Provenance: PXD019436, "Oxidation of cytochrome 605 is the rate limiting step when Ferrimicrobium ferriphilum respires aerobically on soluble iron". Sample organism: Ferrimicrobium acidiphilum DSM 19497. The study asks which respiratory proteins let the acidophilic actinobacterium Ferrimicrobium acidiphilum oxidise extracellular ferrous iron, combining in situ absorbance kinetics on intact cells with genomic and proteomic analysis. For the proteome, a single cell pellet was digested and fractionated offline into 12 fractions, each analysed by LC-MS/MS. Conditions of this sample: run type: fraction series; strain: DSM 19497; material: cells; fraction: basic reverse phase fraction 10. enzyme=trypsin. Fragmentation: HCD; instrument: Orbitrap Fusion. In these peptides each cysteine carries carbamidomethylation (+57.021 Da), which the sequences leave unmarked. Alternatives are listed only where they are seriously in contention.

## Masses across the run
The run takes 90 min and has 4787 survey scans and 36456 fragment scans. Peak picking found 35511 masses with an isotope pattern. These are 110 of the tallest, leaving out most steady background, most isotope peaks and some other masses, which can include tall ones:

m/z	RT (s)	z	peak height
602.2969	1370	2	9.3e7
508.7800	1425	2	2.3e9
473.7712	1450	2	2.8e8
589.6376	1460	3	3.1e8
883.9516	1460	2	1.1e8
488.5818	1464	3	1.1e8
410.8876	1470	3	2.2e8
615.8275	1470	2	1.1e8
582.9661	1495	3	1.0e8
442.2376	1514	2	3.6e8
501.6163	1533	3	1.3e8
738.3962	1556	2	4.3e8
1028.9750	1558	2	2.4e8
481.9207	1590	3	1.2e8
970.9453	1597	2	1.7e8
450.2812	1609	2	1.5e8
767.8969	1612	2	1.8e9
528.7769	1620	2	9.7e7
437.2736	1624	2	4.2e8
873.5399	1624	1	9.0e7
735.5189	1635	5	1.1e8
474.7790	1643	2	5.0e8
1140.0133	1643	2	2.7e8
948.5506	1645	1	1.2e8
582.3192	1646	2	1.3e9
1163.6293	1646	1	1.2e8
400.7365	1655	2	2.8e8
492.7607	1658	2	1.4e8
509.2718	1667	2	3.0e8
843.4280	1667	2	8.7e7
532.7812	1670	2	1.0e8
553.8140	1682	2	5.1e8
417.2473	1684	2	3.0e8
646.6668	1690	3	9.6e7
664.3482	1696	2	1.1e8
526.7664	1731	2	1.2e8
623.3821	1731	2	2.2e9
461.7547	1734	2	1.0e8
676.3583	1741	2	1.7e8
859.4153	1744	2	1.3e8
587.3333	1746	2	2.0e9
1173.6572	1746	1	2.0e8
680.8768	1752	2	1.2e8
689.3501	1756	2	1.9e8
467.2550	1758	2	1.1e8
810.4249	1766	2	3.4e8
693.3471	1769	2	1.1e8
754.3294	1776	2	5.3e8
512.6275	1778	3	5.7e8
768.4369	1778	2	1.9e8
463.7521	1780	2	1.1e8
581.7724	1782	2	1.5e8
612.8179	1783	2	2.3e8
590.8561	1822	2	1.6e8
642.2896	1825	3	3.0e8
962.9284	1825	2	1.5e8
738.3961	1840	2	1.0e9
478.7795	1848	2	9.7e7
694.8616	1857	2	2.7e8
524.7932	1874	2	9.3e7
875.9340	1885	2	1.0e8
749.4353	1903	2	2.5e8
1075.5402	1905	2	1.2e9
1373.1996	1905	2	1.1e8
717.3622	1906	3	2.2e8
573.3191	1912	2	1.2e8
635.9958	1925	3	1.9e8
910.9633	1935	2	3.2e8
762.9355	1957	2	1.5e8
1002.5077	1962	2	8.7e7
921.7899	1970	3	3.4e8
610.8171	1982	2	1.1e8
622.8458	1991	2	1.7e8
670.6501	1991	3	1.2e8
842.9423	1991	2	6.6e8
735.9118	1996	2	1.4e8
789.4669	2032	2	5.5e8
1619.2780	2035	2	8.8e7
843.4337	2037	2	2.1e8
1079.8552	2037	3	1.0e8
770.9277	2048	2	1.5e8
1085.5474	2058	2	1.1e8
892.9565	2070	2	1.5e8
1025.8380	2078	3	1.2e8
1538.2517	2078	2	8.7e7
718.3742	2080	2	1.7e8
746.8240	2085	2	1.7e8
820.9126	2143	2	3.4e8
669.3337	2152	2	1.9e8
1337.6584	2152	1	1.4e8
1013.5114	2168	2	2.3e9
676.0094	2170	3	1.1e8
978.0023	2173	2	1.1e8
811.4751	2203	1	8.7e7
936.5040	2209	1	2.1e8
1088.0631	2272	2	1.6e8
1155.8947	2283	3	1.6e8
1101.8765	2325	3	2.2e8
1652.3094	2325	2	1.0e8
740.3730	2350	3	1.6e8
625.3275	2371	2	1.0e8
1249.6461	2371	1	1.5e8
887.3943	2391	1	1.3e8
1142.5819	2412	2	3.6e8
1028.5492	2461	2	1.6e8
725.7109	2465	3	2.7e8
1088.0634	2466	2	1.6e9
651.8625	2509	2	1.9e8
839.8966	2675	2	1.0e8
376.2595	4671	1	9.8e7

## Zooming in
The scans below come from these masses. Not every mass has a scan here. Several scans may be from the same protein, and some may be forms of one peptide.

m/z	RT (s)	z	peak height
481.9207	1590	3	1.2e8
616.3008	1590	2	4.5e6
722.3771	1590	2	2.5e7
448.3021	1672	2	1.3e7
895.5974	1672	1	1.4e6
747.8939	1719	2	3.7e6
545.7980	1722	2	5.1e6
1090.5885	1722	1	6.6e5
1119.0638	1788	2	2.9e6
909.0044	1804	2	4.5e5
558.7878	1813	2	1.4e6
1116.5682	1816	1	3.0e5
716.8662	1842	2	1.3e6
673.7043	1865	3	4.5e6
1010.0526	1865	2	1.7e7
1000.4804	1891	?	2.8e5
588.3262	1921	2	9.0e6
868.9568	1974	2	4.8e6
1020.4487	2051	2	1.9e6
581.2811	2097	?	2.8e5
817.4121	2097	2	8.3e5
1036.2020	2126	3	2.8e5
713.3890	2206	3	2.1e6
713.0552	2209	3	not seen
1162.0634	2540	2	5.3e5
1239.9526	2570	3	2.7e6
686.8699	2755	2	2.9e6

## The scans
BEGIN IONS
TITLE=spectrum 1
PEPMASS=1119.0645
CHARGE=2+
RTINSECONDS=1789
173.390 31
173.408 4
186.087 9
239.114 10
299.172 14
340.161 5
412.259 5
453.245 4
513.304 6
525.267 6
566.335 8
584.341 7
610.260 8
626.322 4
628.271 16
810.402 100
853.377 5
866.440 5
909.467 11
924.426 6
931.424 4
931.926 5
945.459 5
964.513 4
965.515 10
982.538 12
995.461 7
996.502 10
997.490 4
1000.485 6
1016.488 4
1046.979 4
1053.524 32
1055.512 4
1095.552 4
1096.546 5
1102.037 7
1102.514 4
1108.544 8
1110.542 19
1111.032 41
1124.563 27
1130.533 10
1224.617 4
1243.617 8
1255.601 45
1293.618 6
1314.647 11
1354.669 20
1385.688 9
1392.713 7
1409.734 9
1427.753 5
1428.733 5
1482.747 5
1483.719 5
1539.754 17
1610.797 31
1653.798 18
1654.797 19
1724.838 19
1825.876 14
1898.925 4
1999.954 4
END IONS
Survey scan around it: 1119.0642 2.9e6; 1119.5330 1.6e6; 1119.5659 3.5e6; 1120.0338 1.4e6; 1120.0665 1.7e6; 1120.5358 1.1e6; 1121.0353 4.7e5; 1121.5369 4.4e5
Identified fragments:
186.09	b(2)
299.17	b(3)
412.26	b(4)
513.30	b(5)
525.27	y(4)
566.34	b(6)-18
584.34	b(6)
626.32	y(5)
810.40	y(7)
866.44	b(9)-17
909.47	y(8)
964.51	b(10)-18
965.52	b(10)-17
982.54	b(10)
996.50	y(9)
1053.52	y(10)
1095.55	b(11)-18
1096.55	b(11)-17
1110.54	precursor-17^2+
1124.56	y(11)
1224.62	b(13)-17
1255.60	y(12)
1354.67	y(13)
1409.73	b(15)-18
1427.75	b(15)
1482.75	y(14)
1539.75	y(15)
1653.80	y(16)
1654.80	y(16) 13C
1724.84	y(17)
1825.88	y(18)
Candidate sequences:
#1 GQILTANGQVMAGSVPSTSQYK: near certain

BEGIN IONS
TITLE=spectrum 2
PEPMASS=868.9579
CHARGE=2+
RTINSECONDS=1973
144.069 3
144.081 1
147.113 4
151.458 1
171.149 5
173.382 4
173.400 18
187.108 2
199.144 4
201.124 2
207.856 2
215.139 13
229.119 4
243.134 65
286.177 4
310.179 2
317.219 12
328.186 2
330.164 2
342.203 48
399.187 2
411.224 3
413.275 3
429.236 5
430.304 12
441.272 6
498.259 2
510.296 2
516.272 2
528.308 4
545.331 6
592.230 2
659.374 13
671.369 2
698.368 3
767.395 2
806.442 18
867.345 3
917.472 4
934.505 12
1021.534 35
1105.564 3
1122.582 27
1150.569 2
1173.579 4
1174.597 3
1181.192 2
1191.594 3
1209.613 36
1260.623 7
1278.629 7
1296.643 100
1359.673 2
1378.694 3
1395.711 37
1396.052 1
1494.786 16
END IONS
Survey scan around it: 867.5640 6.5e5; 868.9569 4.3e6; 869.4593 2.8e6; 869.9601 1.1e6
Identified fragments:
147.11	y(1)
171.15	internal VV-28
187.11	internal VS
199.14	internal VV
201.12	internal EV-28
215.14	a(2)
229.12	internal EV
243.13	b(2)
286.18	internal VVS
310.18	internal EVV-18
317.22	y(3)
328.19	internal EVV
342.20	b(3)
413.28	y(4)-17
430.30	y(4)
441.27	b(4)
510.30	b(5)-18
528.31	b(5)
545.33	y(5)
659.37	y(6)
698.37	y(13)^2+
806.44	y(7)
917.47	y(8)-17
934.51	y(8)
1021.53	y(9)
1105.56	y(10)-17
1122.58	y(10)
1191.59	y(11)-18
1209.61	y(11)
1278.63	y(12)-18
1296.64	y(12)
1378.69	y(13)-17
1395.71	y(13)
1494.79	y(14)
Candidate sequences:
#1 IEVVSSTSQFNDIGIK: near certain

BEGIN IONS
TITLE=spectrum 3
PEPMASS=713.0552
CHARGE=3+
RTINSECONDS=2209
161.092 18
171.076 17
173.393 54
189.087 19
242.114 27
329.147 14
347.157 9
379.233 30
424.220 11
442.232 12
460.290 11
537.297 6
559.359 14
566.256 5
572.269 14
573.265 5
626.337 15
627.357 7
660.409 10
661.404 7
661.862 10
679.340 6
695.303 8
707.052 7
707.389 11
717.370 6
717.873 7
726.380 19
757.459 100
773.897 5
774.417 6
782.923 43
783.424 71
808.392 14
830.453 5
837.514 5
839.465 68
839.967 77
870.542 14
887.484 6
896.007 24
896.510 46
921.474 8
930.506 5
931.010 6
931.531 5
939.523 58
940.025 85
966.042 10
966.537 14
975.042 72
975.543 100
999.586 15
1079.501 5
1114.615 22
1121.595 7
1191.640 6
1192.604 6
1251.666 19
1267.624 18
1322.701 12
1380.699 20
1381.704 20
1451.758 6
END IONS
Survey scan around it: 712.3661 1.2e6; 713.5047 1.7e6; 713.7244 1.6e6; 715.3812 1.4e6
Identified fragments:
161.09	a(2)
171.08	b(2)-18
189.09	b(2)
242.11	b(3)-18
329.15	b(4)-18
347.16	b(4)
379.23	y(7)^2+
442.23	b(5)-18
460.29	y(4)
559.36	y(5)
626.34	y(11)^2+
660.41	y(6)
661.86	y(12)^2+
707.05	precursor-18^3+
707.39	precursor-17^3+
717.37	y(13)-18^2+
717.87	y(13)-17^2+
726.38	y(13)^2+
757.46	y(7)
774.42	y(14)-17^2+
782.92	y(14)^2+
783.42	y(14)^2+ 13C
830.45	y(15)-18^2+
839.47	y(15)^2+
839.97	y(15)^2+ 13C
870.54	y(8)
896.01	y(16)^2+
896.51	y(16)^2+ 13C
931.01	y(17)-17^2+
939.52	y(17)^2+
940.03	y(17)^2+ 13C
966.04	y(18)-18^2+
966.54	y(18)-17^2+
975.04	y(18)^2+
975.54	y(18)^2+ 13C
999.59	y(9)
1114.62	y(10)
1251.67	y(11)
1267.62	b(12)
1322.70	y(12)
1380.70	b(13)
1381.70	b(13) 13C
1451.76	y(13)
Candidate sequences:
#1 STASLILEAHDELPTVTLAR: near certain

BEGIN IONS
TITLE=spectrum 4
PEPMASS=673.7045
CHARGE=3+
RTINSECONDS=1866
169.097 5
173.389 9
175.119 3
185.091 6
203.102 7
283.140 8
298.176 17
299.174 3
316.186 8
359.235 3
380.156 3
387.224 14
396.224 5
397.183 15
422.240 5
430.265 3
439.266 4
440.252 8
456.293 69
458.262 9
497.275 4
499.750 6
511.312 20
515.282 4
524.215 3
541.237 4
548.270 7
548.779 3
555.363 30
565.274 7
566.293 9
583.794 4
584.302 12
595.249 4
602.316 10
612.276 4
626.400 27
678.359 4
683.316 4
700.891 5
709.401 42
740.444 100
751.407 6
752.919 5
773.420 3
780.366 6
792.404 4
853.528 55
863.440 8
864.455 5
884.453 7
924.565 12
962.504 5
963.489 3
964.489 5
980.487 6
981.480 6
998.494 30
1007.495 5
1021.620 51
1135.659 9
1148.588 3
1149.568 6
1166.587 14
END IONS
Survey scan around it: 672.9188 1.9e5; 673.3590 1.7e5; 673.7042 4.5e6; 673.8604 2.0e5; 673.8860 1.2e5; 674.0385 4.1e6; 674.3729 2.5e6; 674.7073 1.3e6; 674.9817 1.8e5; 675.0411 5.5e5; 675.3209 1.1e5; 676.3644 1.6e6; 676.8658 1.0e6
Identified fragments:
169.10	internal PA
175.12	y(1)
185.09	b(2)-18
203.10	b(2)
283.14	internal PGQ
298.18	b(3)-18
299.17	internal AIN
316.19	b(3)
387.22	b(4)
396.22	internal NPAI
397.18	internal PGQN
430.27	a(5)
439.27	y(4)-17
440.25	b(5)-18
456.29	y(4)
458.26	b(5)
497.28	b(6)-18
511.31	y(10)^2+
515.28	b(6)
555.36	y(5)
565.27	internal PGQNPA
584.30	b(7)-18
602.32	b(7)
626.40	y(6)
700.89	y(14)-17^2+
709.40	y(14)^2+
740.44	y(7)
752.92	y(15)^2+
853.53	y(8)
884.45	b(10)
924.57	y(9)
980.49	b(11)-18
998.49	b(11)
1021.62	y(10)
1135.66	y(11)
1149.57	b(13)-17
1166.59	b(13)
Candidate sequences:
#1 TTLAAGSPGQNPAINAVPAIR: near certain

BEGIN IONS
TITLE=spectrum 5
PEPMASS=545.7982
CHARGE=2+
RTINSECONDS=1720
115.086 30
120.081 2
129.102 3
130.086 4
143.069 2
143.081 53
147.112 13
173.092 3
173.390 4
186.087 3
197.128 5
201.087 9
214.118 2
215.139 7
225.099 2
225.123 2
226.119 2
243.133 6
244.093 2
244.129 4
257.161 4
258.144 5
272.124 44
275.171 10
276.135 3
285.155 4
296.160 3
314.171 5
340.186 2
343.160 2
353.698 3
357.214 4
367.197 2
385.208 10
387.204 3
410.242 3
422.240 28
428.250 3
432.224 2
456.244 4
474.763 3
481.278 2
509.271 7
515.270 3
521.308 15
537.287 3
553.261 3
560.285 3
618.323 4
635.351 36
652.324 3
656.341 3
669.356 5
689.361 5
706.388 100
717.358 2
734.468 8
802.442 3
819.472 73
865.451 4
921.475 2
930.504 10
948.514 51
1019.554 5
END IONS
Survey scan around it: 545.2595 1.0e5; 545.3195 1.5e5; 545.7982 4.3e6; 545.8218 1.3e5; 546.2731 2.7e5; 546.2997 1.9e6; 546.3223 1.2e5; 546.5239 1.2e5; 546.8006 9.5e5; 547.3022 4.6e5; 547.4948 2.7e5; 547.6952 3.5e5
Identified fragments:
115.09	a(2)
120.08	imm. F
129.10	y(1)-18
130.09	y(1)-17
143.08	b(2)
147.11	y(1)
173.09	internal AQ(deam)-28
186.09	internal AN
201.09	internal AQ(deam)
214.12	internal NV
215.14	internal Q(deam)L-28
243.13	internal Q(deam)L
244.13	a(3)
257.16	y(2)-18
258.14	y(2)-17
272.12	b(3)
275.17	y(2)
276.14	internal FQ
285.16	internal ANV
314.17	internal AQ(deam)L
353.70	y(6)^2+
357.21	a(4)
367.20	b(4)-18
385.21	b(4)
410.24	y(7)^2+
422.24	y(3)
428.25	a(5)
432.22	internal ANVF
456.24	b(5)
474.76	y(8)^2+
521.31	y(4)
537.29	precursor-17^2+
553.26	b(6)-17
618.32	y(5)-17
635.35	y(5)
652.32	b(7)-17
669.36	b(7)
689.36	y(6)-17
706.39	y(6)
802.44	y(7)-17
819.47	y(7)
948.51	y(8)
1019.55	y(9)
Candidate sequences:
#1 AAQ(deam)LANVFQK: near certain

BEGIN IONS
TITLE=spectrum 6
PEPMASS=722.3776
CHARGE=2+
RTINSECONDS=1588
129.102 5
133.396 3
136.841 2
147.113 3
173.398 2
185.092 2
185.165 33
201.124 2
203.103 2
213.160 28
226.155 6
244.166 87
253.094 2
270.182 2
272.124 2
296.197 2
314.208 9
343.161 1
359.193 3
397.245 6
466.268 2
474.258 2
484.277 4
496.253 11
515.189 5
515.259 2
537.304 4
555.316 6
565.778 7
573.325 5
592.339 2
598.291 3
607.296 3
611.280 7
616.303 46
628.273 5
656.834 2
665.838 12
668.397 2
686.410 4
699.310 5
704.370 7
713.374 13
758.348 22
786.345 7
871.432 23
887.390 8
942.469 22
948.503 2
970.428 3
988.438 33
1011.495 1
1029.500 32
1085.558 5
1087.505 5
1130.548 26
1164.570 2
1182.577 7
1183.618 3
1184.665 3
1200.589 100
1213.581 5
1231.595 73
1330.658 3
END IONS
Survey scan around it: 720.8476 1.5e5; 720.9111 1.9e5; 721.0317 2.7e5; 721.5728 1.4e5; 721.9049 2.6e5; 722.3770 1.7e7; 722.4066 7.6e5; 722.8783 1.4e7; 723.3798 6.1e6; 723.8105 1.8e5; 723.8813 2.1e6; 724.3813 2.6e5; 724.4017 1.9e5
Identified fragments:
129.10	y(1)-18
147.11	y(1)
185.09	internal TT-18
185.17	a(2)
201.12	internal VT
203.10	internal TT
213.16	b(2)
226.16	y(2)-18
244.17	y(2)
253.09	internal DH
296.20	b(3)-18
314.21	b(3)
359.19	y(3)
397.25	b(4)-18
484.28	b(5)-18
496.25	y(4)
515.19	internal FDHD
515.26	y(9)^2+
555.32	b(6)-18
565.78	y(10)^2+
573.33	b(6)
607.30	y(11)-18^2+
611.28	y(5)
616.30	y(11)^2+
656.83	y(12)-18^2+
665.84	y(12)^2+
668.40	b(7)-18
686.41	b(7)
713.37	precursor-18^2+
758.35	y(6)
871.43	y(7)
942.47	y(8)
948.50	b(9)
1011.50	y(9)-18
1029.50	y(9)
1085.56	b(10)
1130.55	y(10)
1182.58	b(11)-18
1200.59	b(11)
1213.58	y(11)-18
1231.60	y(11)
1330.66	y(12)
Candidate sequences:
#1 IVTTSAIFDHDPK: near certain

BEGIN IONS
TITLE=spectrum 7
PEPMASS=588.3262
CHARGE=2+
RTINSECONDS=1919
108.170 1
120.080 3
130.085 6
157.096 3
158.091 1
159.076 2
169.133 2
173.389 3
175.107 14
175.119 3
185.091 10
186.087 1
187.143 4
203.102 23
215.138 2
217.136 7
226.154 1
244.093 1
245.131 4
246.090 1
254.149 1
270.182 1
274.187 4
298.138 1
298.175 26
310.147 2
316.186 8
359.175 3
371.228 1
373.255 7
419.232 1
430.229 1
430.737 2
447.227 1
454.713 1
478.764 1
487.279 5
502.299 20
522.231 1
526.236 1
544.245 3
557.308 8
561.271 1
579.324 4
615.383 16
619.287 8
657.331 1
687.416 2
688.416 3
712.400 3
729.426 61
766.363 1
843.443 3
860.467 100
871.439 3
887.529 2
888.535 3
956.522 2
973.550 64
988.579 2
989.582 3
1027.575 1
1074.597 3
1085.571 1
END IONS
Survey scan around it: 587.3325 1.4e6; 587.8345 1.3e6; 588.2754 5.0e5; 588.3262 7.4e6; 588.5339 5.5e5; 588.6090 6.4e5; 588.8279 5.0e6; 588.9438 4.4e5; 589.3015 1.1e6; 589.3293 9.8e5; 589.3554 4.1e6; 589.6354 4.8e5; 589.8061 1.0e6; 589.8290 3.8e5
Identified fragments:
158.09	y(1)-17
175.11	a(2)
175.12	y(1)
185.09	b(2)-18
187.14	internal TI-28
203.10	b(2)
215.14	internal TI
217.14	internal IM-28
245.13	internal IM
246.09	internal MN
274.19	y(2)
298.18	b(3)-18
316.19	b(3)
359.18	internal IMN
373.26	y(3)
419.23	a(4)
430.74	y(7)^2+
447.23	b(4)
478.76	y(8)-17^2+
487.28	y(8)^2+
502.30	y(4)
544.25	b(5)-17
561.27	b(5)
579.32	precursor-18^2+
615.38	y(5)
657.33	b(6)-17
712.40	y(6)-17
729.43	y(6)
843.44	y(7)-17
860.47	y(7)
956.52	y(8)-17
973.55	y(8)
1074.60	y(9)
Candidate sequences:
#1 TTIMNLEVVR: near certain

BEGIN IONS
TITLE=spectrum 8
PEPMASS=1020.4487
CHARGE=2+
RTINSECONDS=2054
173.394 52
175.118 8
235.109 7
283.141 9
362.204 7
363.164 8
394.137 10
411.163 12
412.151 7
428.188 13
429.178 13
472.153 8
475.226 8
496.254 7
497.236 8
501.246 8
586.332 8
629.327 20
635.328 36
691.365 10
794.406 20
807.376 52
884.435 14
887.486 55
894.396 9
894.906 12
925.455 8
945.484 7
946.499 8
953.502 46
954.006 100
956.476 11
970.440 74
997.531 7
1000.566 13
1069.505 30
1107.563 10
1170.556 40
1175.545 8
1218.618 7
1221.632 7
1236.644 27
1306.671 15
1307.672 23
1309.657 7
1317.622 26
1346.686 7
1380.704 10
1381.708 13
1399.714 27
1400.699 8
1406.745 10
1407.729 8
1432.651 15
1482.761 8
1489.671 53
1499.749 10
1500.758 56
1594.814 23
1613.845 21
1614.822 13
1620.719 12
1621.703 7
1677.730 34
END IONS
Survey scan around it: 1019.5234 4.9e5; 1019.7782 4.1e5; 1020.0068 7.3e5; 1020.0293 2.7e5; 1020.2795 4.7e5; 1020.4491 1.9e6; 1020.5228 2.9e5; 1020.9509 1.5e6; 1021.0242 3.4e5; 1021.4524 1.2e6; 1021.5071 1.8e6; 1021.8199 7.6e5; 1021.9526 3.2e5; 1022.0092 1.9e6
Identified fragments:
175.12	y(1)
235.11	b(2)
363.16	b(3)
635.33	y(5)
807.38	y(7)
894.40	y(16)-18^2+
970.44	y(8)
1069.51	y(9)
1170.56	y(10)
1317.62	y(11)
1432.65	y(12)
1489.67	y(13)
1620.72	y(14)
1677.73	y(15)
Candidate sequences:
#1 YAQGMGDFTVYGDGQQFR: near certain

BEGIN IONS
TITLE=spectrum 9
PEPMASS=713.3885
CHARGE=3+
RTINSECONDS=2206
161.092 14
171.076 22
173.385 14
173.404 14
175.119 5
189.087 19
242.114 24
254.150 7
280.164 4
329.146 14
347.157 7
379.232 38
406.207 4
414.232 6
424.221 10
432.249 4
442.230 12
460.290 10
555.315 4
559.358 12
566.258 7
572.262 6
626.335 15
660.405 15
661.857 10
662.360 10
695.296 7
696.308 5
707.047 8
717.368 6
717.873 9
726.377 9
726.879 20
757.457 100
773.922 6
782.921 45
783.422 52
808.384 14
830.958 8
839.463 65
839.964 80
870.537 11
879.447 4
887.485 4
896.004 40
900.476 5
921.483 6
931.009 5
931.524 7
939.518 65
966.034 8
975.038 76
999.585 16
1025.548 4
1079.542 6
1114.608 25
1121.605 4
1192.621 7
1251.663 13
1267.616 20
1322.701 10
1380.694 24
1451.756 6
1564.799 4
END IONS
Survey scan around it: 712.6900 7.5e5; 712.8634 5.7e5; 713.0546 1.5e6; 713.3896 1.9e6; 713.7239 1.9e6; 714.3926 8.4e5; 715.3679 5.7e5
Identified fragments:
161.09	a(2)
171.08	b(2)-18
175.12	y(1)
189.09	b(2)
242.11	b(3)-18
329.15	b(4)-18
347.16	b(4)
379.23	y(7)^2+
442.23	b(5)-18
460.29	y(4)
555.32	b(6)-18
559.36	y(5)
626.34	y(11)^2+
660.41	y(6)
661.86	y(12)^2+
662.36	y(12)^2+ 13C
707.05	precursor-18^3+
717.37	y(13)-18^2+
717.87	y(13)-18^2+ 13C
726.38	y(13)^2+
726.88	y(13)^2+ 13C
757.46	y(7)
773.92	y(14)-18^2+
782.92	y(14)^2+
783.42	y(14)^2+ 13C
830.96	y(15)-17^2+
839.46	y(15)^2+
839.96	y(15)^2+ 13C
870.54	y(8)
887.49	y(16)-17^2+
896.00	y(16)^2+
931.01	y(17)-17^2+
939.52	y(17)^2+
966.03	y(18)-18^2+
975.04	y(18)^2+
999.59	y(9)
1114.61	y(10)
1251.66	y(11)
1267.62	b(12)
1322.70	y(12)
1380.69	b(13)
1451.76	y(13)
Candidate sequences:
#1 STASLILEAHDELPTVTLAR at M+1: near certain

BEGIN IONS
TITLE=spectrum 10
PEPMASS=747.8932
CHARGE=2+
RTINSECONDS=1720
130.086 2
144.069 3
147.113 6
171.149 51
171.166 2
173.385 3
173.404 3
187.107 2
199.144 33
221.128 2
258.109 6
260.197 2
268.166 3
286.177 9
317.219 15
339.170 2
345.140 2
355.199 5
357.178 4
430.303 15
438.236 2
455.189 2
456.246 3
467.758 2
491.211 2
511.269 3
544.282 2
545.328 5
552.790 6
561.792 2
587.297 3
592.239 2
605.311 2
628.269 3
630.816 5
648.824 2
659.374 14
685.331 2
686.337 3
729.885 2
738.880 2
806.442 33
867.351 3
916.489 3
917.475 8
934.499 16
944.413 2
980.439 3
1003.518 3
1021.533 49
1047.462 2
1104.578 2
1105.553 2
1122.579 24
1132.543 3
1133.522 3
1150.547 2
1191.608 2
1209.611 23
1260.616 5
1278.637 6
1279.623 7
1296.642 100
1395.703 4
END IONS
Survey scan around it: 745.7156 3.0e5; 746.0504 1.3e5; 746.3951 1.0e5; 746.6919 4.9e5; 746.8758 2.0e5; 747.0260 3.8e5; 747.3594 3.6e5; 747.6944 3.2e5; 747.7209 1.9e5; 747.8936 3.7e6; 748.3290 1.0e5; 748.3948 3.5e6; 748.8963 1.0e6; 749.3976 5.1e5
Relative to scan 2, this peptide measures about 242.13 Da lighter. Shared peaks include that scan's y(6), y(7), y(8), y(9), y(10), y(11), y(12) and y(13). Moved by the same mass: scan 2's b(4) to 199.14 (b(2) here), b(5) to 286.18 (b(3) here).
Identified fragments:
130.09	y(1)-17
147.11	y(1)
171.15	a(2)
187.11	internal VS
199.14	b(2)
260.20	y(2)
268.17	b(3)-18
286.18	b(3)
317.22	y(3)
355.20	b(4)-18
430.30	y(4)
456.25	b(5)-18
467.76	y(8)^2+
511.27	y(9)^2+
545.33	y(5)
552.79	y(10)-18^2+
561.79	y(10)^2+
605.31	y(11)^2+
648.82	y(12)^2+
659.37	y(6)
806.44	y(7)
916.49	y(8)-18
917.48	y(8)-17
934.50	y(8)
1003.52	y(9)-18
1021.53	y(9)
1104.58	y(10)-18
1105.55	y(10)-17
1122.58	y(10)
1191.61	y(11)-18
1209.61	y(11)
1278.64	y(12)-18
1279.62	y(12)-17
1296.64	y(12)
1395.70	y(13)
Candidate sequences:
#1 VVSSTSQFNDIGIK: near certain

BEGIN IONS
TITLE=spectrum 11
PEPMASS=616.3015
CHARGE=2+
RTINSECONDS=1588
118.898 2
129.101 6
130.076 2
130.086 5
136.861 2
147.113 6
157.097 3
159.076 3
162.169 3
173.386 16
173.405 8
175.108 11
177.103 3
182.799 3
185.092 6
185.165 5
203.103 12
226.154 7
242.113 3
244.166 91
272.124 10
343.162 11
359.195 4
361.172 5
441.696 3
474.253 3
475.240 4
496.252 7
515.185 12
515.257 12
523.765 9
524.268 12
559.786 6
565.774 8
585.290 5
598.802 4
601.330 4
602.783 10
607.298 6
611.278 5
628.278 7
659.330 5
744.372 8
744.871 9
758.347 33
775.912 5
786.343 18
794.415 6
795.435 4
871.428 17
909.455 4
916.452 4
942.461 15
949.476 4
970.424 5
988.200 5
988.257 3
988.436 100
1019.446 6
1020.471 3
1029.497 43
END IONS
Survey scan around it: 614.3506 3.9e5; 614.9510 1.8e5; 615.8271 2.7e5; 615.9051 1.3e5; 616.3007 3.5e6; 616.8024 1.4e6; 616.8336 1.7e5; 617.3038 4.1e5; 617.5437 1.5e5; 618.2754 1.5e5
Compared with scan 6, the neutral mass is about 212.15 Da lighter. The two peak together, so the shorter may have broken off the longer in the ion source. The peaks in common include that scan's y(4), y(5), y(6), y(7), y(8), y(9), y(9)^2+ and y(10)^2+. Shifted by that mass: that scan's b(6) to 361.17 (b(4) here), b(7) to 474.25 (b(5) here), b(11) to 988.44 (b(9) here).
Identified fragments:
129.10	y(1)-18
130.09	y(1)-17
147.11	y(1)
159.08	internal SA
175.11	a(2)
185.09	b(2)-18
203.10	b(2)
226.15	y(2)-18
244.17	y(2)
272.12	b(3)-18
343.16	b(4)-18
359.20	y(3)
361.17	b(4)
474.25	b(5)
496.25	y(4)
515.19	internal FDHD
515.26	y(9)^2+
565.77	y(10)^2+
607.30	precursor-18^2+
611.28	y(5)
758.35	y(6)
871.43	y(7)
942.46	y(8)
970.42	b(9)-18
988.44	b(9)
1029.50	y(9)
Candidate sequences:
#1 TTSAIFDHDPK: near certain

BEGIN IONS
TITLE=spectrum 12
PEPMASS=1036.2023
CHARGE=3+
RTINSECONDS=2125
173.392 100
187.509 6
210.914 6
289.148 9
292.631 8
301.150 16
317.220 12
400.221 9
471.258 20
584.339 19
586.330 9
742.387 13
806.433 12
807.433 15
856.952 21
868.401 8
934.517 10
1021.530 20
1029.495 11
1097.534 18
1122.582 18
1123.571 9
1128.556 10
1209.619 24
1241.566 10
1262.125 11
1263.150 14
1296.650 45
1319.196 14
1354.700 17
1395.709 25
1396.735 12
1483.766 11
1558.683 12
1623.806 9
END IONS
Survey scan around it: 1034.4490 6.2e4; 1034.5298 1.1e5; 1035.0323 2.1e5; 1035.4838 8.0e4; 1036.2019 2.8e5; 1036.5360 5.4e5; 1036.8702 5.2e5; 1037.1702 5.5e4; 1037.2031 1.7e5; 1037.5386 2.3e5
Against scan 2, this peptide measures about 1369.68 Da heavier. The peaks in common include that scan's y(3), y(7), y(8), y(9), y(10), y(11), y(12) and y(13).
Identified fragments:
301.15	b(3)
317.22	y(3)
400.22	b(4)
471.26	b(5)
584.34	b(6)
742.39	b(15)^2+
806.43	y(7)
934.52	y(8)
1021.53	y(9)
1122.58	y(10)
1209.62	y(11)
1262.13	y(24)^2+
1296.65	y(12)
1395.71	y(13)
1483.77	b(15)
1623.81	y(15)
Candidate sequences:
#1 SNVVAISAN(deam)GKAEQIEVVSSTSQFNDIGIK: very likely

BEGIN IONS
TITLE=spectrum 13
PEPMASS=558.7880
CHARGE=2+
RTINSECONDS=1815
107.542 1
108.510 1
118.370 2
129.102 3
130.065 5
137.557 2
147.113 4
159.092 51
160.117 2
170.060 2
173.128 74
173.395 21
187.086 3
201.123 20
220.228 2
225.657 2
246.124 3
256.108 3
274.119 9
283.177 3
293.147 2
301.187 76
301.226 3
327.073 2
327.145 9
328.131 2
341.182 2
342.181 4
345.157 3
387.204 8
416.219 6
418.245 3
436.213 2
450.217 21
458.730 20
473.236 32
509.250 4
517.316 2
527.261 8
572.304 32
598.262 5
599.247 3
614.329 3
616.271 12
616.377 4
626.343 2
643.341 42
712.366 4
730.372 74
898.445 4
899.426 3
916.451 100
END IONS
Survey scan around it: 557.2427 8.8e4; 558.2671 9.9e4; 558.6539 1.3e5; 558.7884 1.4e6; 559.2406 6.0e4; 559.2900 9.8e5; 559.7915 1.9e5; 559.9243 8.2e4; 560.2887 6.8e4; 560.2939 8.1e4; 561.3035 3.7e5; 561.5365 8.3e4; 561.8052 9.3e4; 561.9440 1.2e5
Identified fragments:
129.10	y(1)-18
147.11	y(1)
159.09	imm. W
173.13	a(2)
201.12	b(2)
246.12	internal WS-28
256.11	internal WS-18
274.12	internal WS
283.18	y(3)-18
301.19	y(3)
327.15	internal WSA-18
345.16	internal WSA
387.20	b(3)
416.22	y(4)
450.22	y(9)-17^2+
458.73	y(9)^2+
473.24	y(5)
527.26	b(5)-18
572.30	y(6)
643.34	y(7)
712.37	y(8)-18
730.37	y(8)
898.45	y(9)-18
899.43	y(9)-17
916.45	y(9)
Candidate sequences:
#1 SIWSAVGDPGK: near certain

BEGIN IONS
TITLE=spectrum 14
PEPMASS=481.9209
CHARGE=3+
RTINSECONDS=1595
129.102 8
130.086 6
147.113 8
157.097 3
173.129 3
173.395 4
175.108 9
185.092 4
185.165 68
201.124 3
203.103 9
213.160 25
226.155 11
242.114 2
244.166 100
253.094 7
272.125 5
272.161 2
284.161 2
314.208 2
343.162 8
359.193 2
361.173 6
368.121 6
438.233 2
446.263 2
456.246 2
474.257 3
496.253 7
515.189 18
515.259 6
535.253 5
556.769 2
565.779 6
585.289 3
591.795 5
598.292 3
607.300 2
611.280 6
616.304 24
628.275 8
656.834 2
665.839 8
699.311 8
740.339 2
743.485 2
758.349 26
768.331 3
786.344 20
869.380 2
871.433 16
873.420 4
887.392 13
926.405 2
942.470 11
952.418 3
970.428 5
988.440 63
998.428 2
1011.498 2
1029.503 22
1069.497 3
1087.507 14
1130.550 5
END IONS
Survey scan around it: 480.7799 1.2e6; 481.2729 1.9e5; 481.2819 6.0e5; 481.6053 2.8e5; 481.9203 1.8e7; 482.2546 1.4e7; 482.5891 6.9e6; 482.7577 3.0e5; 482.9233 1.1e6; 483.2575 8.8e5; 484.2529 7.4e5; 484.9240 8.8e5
Same neutral mass as scan 6, in a different charge state and at about the same time. The peaks in common include scan 6's y(7), y(8), y(9), y(9)^2+, y(10), y(10)^2+, y(11)^2+ and y(12)^2+.
Identified fragments:
129.10	y(1)-18
130.09	y(1)-17
147.11	y(1)
173.13	internal VT-28
175.11	internal TT-28
185.09	internal TT-18
185.17	a(2)
201.12	internal VT
203.10	internal TT
213.16	b(2)
226.16	y(2)-18
244.17	y(2)
253.09	internal DH
272.16	internal SAI
314.21	b(3)
359.19	y(3)
361.17	internal TTSA
368.12	internal DHD
496.25	y(4)
515.19	internal FDHD
515.26	y(9)^2+
556.77	y(10)-18^2+
565.78	y(10)^2+
591.80	b(11)-18^2+
607.30	y(11)-18^2+
611.28	y(5)
616.30	y(11)^2+
656.83	y(12)-18^2+
665.84	y(12)^2+
740.34	y(6)-18
758.35	y(6)
871.43	y(7)
942.47	y(8)
1011.50	y(9)-18
1029.50	y(9)
1130.55	y(10)
Candidate sequences:
#1 IVTTSAIFDHDPK: near certain

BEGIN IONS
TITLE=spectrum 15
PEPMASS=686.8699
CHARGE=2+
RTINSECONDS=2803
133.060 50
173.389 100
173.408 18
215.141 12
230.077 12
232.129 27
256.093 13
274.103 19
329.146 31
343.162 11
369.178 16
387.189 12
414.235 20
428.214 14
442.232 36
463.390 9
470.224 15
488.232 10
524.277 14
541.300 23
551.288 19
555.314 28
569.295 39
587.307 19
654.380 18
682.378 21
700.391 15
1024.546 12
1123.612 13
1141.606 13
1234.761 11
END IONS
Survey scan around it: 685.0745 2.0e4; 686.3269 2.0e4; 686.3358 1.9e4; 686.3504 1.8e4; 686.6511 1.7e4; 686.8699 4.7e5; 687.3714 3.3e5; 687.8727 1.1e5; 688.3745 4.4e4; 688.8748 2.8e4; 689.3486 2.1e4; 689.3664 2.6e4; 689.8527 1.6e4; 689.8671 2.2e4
Identified fragments: none made
Candidate sequences: unknown

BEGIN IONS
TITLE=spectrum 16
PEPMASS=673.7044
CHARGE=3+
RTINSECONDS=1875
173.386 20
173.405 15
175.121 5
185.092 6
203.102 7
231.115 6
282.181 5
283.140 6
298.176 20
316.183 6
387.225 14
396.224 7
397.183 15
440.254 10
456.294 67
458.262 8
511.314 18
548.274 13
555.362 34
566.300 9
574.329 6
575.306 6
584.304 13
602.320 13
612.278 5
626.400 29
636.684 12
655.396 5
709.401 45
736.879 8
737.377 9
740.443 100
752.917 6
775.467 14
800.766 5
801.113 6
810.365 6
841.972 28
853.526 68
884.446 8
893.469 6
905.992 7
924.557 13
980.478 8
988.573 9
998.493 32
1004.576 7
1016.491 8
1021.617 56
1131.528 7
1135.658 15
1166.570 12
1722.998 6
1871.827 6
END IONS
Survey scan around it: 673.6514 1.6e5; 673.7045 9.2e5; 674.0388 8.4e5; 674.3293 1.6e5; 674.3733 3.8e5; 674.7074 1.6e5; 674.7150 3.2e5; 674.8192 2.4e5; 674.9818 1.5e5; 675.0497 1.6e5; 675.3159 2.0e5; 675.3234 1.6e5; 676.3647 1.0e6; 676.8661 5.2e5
The same precursor as scan 4 and at about the same time. Shared peaks include scan 4's y(7), y(8), y(9), y(10), y(10)^2+, y(11), y(14)^2+ and y(15)^2+.
Identified fragments:
175.12	y(1)
185.09	b(2)-18
203.10	b(2)
282.18	internal PAI
283.14	internal PGQ
298.18	b(3)-18
387.23	b(4)
396.22	internal NPAI
397.18	internal PGQN
440.25	b(5)-18
456.29	y(4)
458.26	b(5)
511.31	y(10)^2+
555.36	y(5)
584.30	b(7)-18
602.32	b(7)
626.40	y(6)
709.40	y(14)^2+
740.44	y(7)
752.92	y(15)^2+
853.53	y(8)
884.45	b(10)
924.56	y(9)
980.48	b(11)-18
998.49	b(11)
1021.62	y(10)
1135.66	y(11)
Candidate sequences:
#1 TTLAAGSPGQNPAINAVPAIR: near certain

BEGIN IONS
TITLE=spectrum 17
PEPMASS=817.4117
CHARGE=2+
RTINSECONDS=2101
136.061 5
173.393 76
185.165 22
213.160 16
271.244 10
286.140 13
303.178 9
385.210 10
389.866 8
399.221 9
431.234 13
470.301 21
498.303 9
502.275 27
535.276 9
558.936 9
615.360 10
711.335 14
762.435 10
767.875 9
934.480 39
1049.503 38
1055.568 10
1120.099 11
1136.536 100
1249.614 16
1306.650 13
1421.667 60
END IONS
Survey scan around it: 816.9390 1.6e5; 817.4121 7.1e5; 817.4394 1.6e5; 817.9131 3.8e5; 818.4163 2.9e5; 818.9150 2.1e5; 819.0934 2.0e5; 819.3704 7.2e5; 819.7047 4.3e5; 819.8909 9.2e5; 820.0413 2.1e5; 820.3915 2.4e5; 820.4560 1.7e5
Identified fragments:
185.17	a(2)
213.16	b(2)
286.14	internal LDG
303.18	y(2)
385.21	b(4)
399.22	internal LDGL
431.23	y(3)
502.28	y(4)
615.36	y(5)
711.34	y(13)^2+
762.44	y(6)
767.88	y(14)^2+
934.48	y(8)
1049.50	y(9)
1136.54	y(10)
1249.61	y(11)
1306.65	y(12)
1421.67	y(13)
Candidate sequences:
#1 VLDGLSDGDFLAQQR: near certain

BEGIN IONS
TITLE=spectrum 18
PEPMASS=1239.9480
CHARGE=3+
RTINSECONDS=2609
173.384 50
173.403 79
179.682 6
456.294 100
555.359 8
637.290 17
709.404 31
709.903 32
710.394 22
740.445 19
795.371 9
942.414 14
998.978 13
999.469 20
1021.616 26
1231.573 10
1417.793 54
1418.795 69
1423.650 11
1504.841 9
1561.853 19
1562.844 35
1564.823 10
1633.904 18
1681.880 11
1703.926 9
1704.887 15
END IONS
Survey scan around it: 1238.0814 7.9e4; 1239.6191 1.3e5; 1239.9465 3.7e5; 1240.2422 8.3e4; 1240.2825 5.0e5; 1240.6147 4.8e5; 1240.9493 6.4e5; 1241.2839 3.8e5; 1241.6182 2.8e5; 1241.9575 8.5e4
Compared with scan 4, the neutral mass is about 1698.73 Da heavier. Recurring here: scan 4's y(4), y(5), y(7), y(10) and y(14)^2+.
Identified fragments:
456.29	y(4)
555.36	y(5)
637.29	b(6)
709.40	y(14)^2+
709.90	y(14)^2+ 13C
740.45	y(7)
795.37	b(8)
1021.62	y(10)
1417.79	y(14)
1418.80	y(14) 13C
1423.65	b(14)
1504.84	y(15)
1561.85	y(16)
1562.84	y(16) 13C
1703.93	y(18)
Candidate sequences:
#1 ATSN(deam)YVSAN(deam)GDEVLFETTLAAGSPGQNPAINAVPAIR: likely

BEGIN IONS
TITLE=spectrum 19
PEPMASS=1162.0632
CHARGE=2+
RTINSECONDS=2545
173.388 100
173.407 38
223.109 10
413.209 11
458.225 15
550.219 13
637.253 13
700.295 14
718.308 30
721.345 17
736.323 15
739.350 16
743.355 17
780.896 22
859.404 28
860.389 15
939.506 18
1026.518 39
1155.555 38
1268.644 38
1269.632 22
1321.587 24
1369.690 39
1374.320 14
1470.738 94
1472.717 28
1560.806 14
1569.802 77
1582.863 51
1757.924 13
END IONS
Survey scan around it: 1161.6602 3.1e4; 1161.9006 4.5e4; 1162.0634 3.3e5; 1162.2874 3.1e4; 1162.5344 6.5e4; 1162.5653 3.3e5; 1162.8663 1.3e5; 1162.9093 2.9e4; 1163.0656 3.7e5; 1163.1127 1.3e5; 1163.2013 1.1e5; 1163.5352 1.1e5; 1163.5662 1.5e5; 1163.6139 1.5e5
Identified fragments:
223.11	a(2)
458.23	internal SLQ(deam)Q
550.22	b(5)-18
637.25	b(6)-18
721.35	y(6)-18
736.32	b(7)-18
1026.52	y(9)
1155.56	y(10)
1268.64	y(11)
1369.69	y(12)
1470.74	y(13)
1569.80	y(14)
Candidate sequences:
#1 SYTTDSVVTTLQ(deam)SSLQ(deam)QTAYK: toss-up
#2 SYTTDSVVTTLQ(deam)SSLQQ(deam)TAYK: long shot
Localization is not certain.

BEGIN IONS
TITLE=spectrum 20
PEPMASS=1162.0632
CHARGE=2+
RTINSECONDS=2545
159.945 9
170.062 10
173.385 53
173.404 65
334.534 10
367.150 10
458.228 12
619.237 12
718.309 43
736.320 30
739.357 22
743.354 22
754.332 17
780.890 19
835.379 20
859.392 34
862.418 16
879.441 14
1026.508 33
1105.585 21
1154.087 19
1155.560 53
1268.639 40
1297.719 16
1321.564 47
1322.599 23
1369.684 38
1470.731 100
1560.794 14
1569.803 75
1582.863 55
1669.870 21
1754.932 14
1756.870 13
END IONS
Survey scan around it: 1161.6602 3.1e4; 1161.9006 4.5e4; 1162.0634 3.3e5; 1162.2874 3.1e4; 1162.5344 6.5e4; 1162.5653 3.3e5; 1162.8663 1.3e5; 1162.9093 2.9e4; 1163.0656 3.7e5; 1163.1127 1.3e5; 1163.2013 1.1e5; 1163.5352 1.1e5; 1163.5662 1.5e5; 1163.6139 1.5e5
Identified fragments:
458.23	internal SLQ(deam)Q
736.32	b(7)-18
739.36	y(6)
754.33	b(7)
835.38	b(8)-18
1026.51	y(9)
1155.56	y(10)
1268.64	y(11)
1369.68	y(12)
1470.73	y(13)
1569.80	y(14)
Candidate sequences:
#1 SYTTDSVVTTLQ(deam)SSLQ(deam)QTAYK: toss-up
#2 SYTTDSVVTTLQ(deam)SSLQQ(deam)TAYK: long shot
Localization is not certain.

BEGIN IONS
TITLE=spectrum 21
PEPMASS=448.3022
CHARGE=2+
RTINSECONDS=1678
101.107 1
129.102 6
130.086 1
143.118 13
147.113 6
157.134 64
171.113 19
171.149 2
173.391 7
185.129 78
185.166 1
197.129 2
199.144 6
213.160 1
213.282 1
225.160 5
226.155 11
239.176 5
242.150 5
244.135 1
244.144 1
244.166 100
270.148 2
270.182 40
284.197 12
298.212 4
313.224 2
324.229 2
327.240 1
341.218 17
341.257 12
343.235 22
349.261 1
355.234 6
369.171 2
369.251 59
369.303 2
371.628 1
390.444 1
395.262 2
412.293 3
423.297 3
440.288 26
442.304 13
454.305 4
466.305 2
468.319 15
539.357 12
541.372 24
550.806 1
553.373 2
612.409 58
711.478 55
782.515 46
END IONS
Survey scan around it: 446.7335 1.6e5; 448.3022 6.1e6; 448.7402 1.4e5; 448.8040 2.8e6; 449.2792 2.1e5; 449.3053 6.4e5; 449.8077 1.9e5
Identified fragments:
101.11	imm. K
129.10	y(1)-18
130.09	y(1)-17
143.12	internal AV-28
147.11	y(1)
157.13	a(2)
171.11	internal AV
171.15	internal VV-28
185.13	b(2)
197.13	internal VP
199.14	internal VV
226.16	y(2)-18
242.15	internal AVA
244.17	y(2)
270.18	internal VAV
284.20	b(3)
298.21	internal VVV
327.24	a(4)
341.22	internal AVAV
343.24	y(3)
355.23	b(4)
369.25	internal VAVV
442.30	y(4)
454.31	b(5)
541.37	y(5)
553.37	b(6)
612.41	y(6)
711.48	y(7)
782.52	y(8)
Candidate sequences:
#1 IAVAVVVPK: near certain

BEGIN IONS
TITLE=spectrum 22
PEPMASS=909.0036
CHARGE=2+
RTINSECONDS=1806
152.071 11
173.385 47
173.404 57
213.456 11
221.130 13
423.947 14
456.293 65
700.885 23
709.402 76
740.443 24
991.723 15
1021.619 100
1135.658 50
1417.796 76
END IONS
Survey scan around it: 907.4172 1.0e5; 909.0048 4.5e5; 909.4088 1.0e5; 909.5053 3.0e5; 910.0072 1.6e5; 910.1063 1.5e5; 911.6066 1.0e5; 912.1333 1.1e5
Compared with scan 16, the neutral mass is about 202.10 Da lighter. Recurring here: scan 16's y(4), y(7), y(10), y(11) and y(14)^2+.
Identified fragments:
456.29	y(4)
700.89	y(14)-17^2+
709.40	y(14)^2+
740.44	y(7)
1021.62	y(10)
1135.66	y(11)
1417.80	y(14)
Candidate sequences:
#1 LAAGSPGQNPAINAVPAIR: very likely

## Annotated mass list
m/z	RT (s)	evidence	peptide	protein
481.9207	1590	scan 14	IVTTSAIFDHDPK	pbpA
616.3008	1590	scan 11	TTSAIFDHDPK	pbpA
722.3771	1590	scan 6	IVTTSAIFDHDPK	pbpA
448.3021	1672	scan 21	IAVAVVVPK	pbpA
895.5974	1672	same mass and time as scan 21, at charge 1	IAVAVVVPK	pbpA
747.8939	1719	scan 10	VVSSTSQFNDIGIK	mmpL8
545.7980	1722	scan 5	AAQ(deam)LANVFQK	mmpL8
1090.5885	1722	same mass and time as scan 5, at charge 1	AAQ(deam)LANVFQK	mmpL8
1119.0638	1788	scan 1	GQILTANGQVMAGSVPSTSQYK	pbpA
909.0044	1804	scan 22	LAAGSPGQNPAINAVPAIR	mmpL8
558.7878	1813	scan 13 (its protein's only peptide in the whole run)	SIWSAVGDPGK	nikA (rests on one peptide)
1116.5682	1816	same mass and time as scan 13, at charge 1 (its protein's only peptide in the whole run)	SIWSAVGDPGK	nikA (rests on one peptide)
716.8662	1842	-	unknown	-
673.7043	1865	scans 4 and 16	TTLAAGSPGQNPAINAVPAIR	mmpL8
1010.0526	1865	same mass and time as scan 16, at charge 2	TTLAAGSPGQNPAINAVPAIR	mmpL8
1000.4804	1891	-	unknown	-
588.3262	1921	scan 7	TTIMNLEVVR	rplC
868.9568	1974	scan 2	IEVVSSTSQFNDIGIK	mmpL8
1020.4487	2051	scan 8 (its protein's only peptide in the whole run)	YAQGMGDFTVYGDGQQFR	galE (rests on one peptide)
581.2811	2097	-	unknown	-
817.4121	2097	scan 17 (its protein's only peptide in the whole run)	VLDGLSDGDFLAQQR	yocK (rests on one peptide)
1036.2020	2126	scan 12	SNVVAISAN(deam)GKAEQIEVVSSTSQFNDIGIK	mmpL8
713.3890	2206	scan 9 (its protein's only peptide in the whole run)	STASLILEAHDELPTVTLAR at M+1	aroK3 (rests on one peptide)
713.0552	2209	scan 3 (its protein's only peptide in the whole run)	STASLILEAHDELPTVTLAR	aroK3 (rests on one peptide)
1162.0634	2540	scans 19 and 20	SYTTDSVVTTLQ(deam)SSLQ(deam)QTAYK (site uncertain)	pbpA
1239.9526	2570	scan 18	ATSN(deam)YVSAN(deam)GDEVLFETTLAAGSPGQNPAINAVPAIR (uncertain)	mmpL8, if the peptide is right
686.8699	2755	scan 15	unknown	-

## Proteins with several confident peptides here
- Scans 1, 6, 11, 14, 19, 20 and 21: 5 peptides of Penicillin-binding protein A (pbpA, A0A0D8FUB7). These scans cover residues 53-74, 126-146, 219-231 and 452-460 of its 490 residues.
- Scans 2, 4, 5, 10, 12, 16 and 22: 6 peptides of Membrane transport protein mmpL8 (mmpL8, A0A0D8FY34). These scans cover residues 58-67, 108-137 and 522-542 of its 782 residues. Scan 18 may belong here too.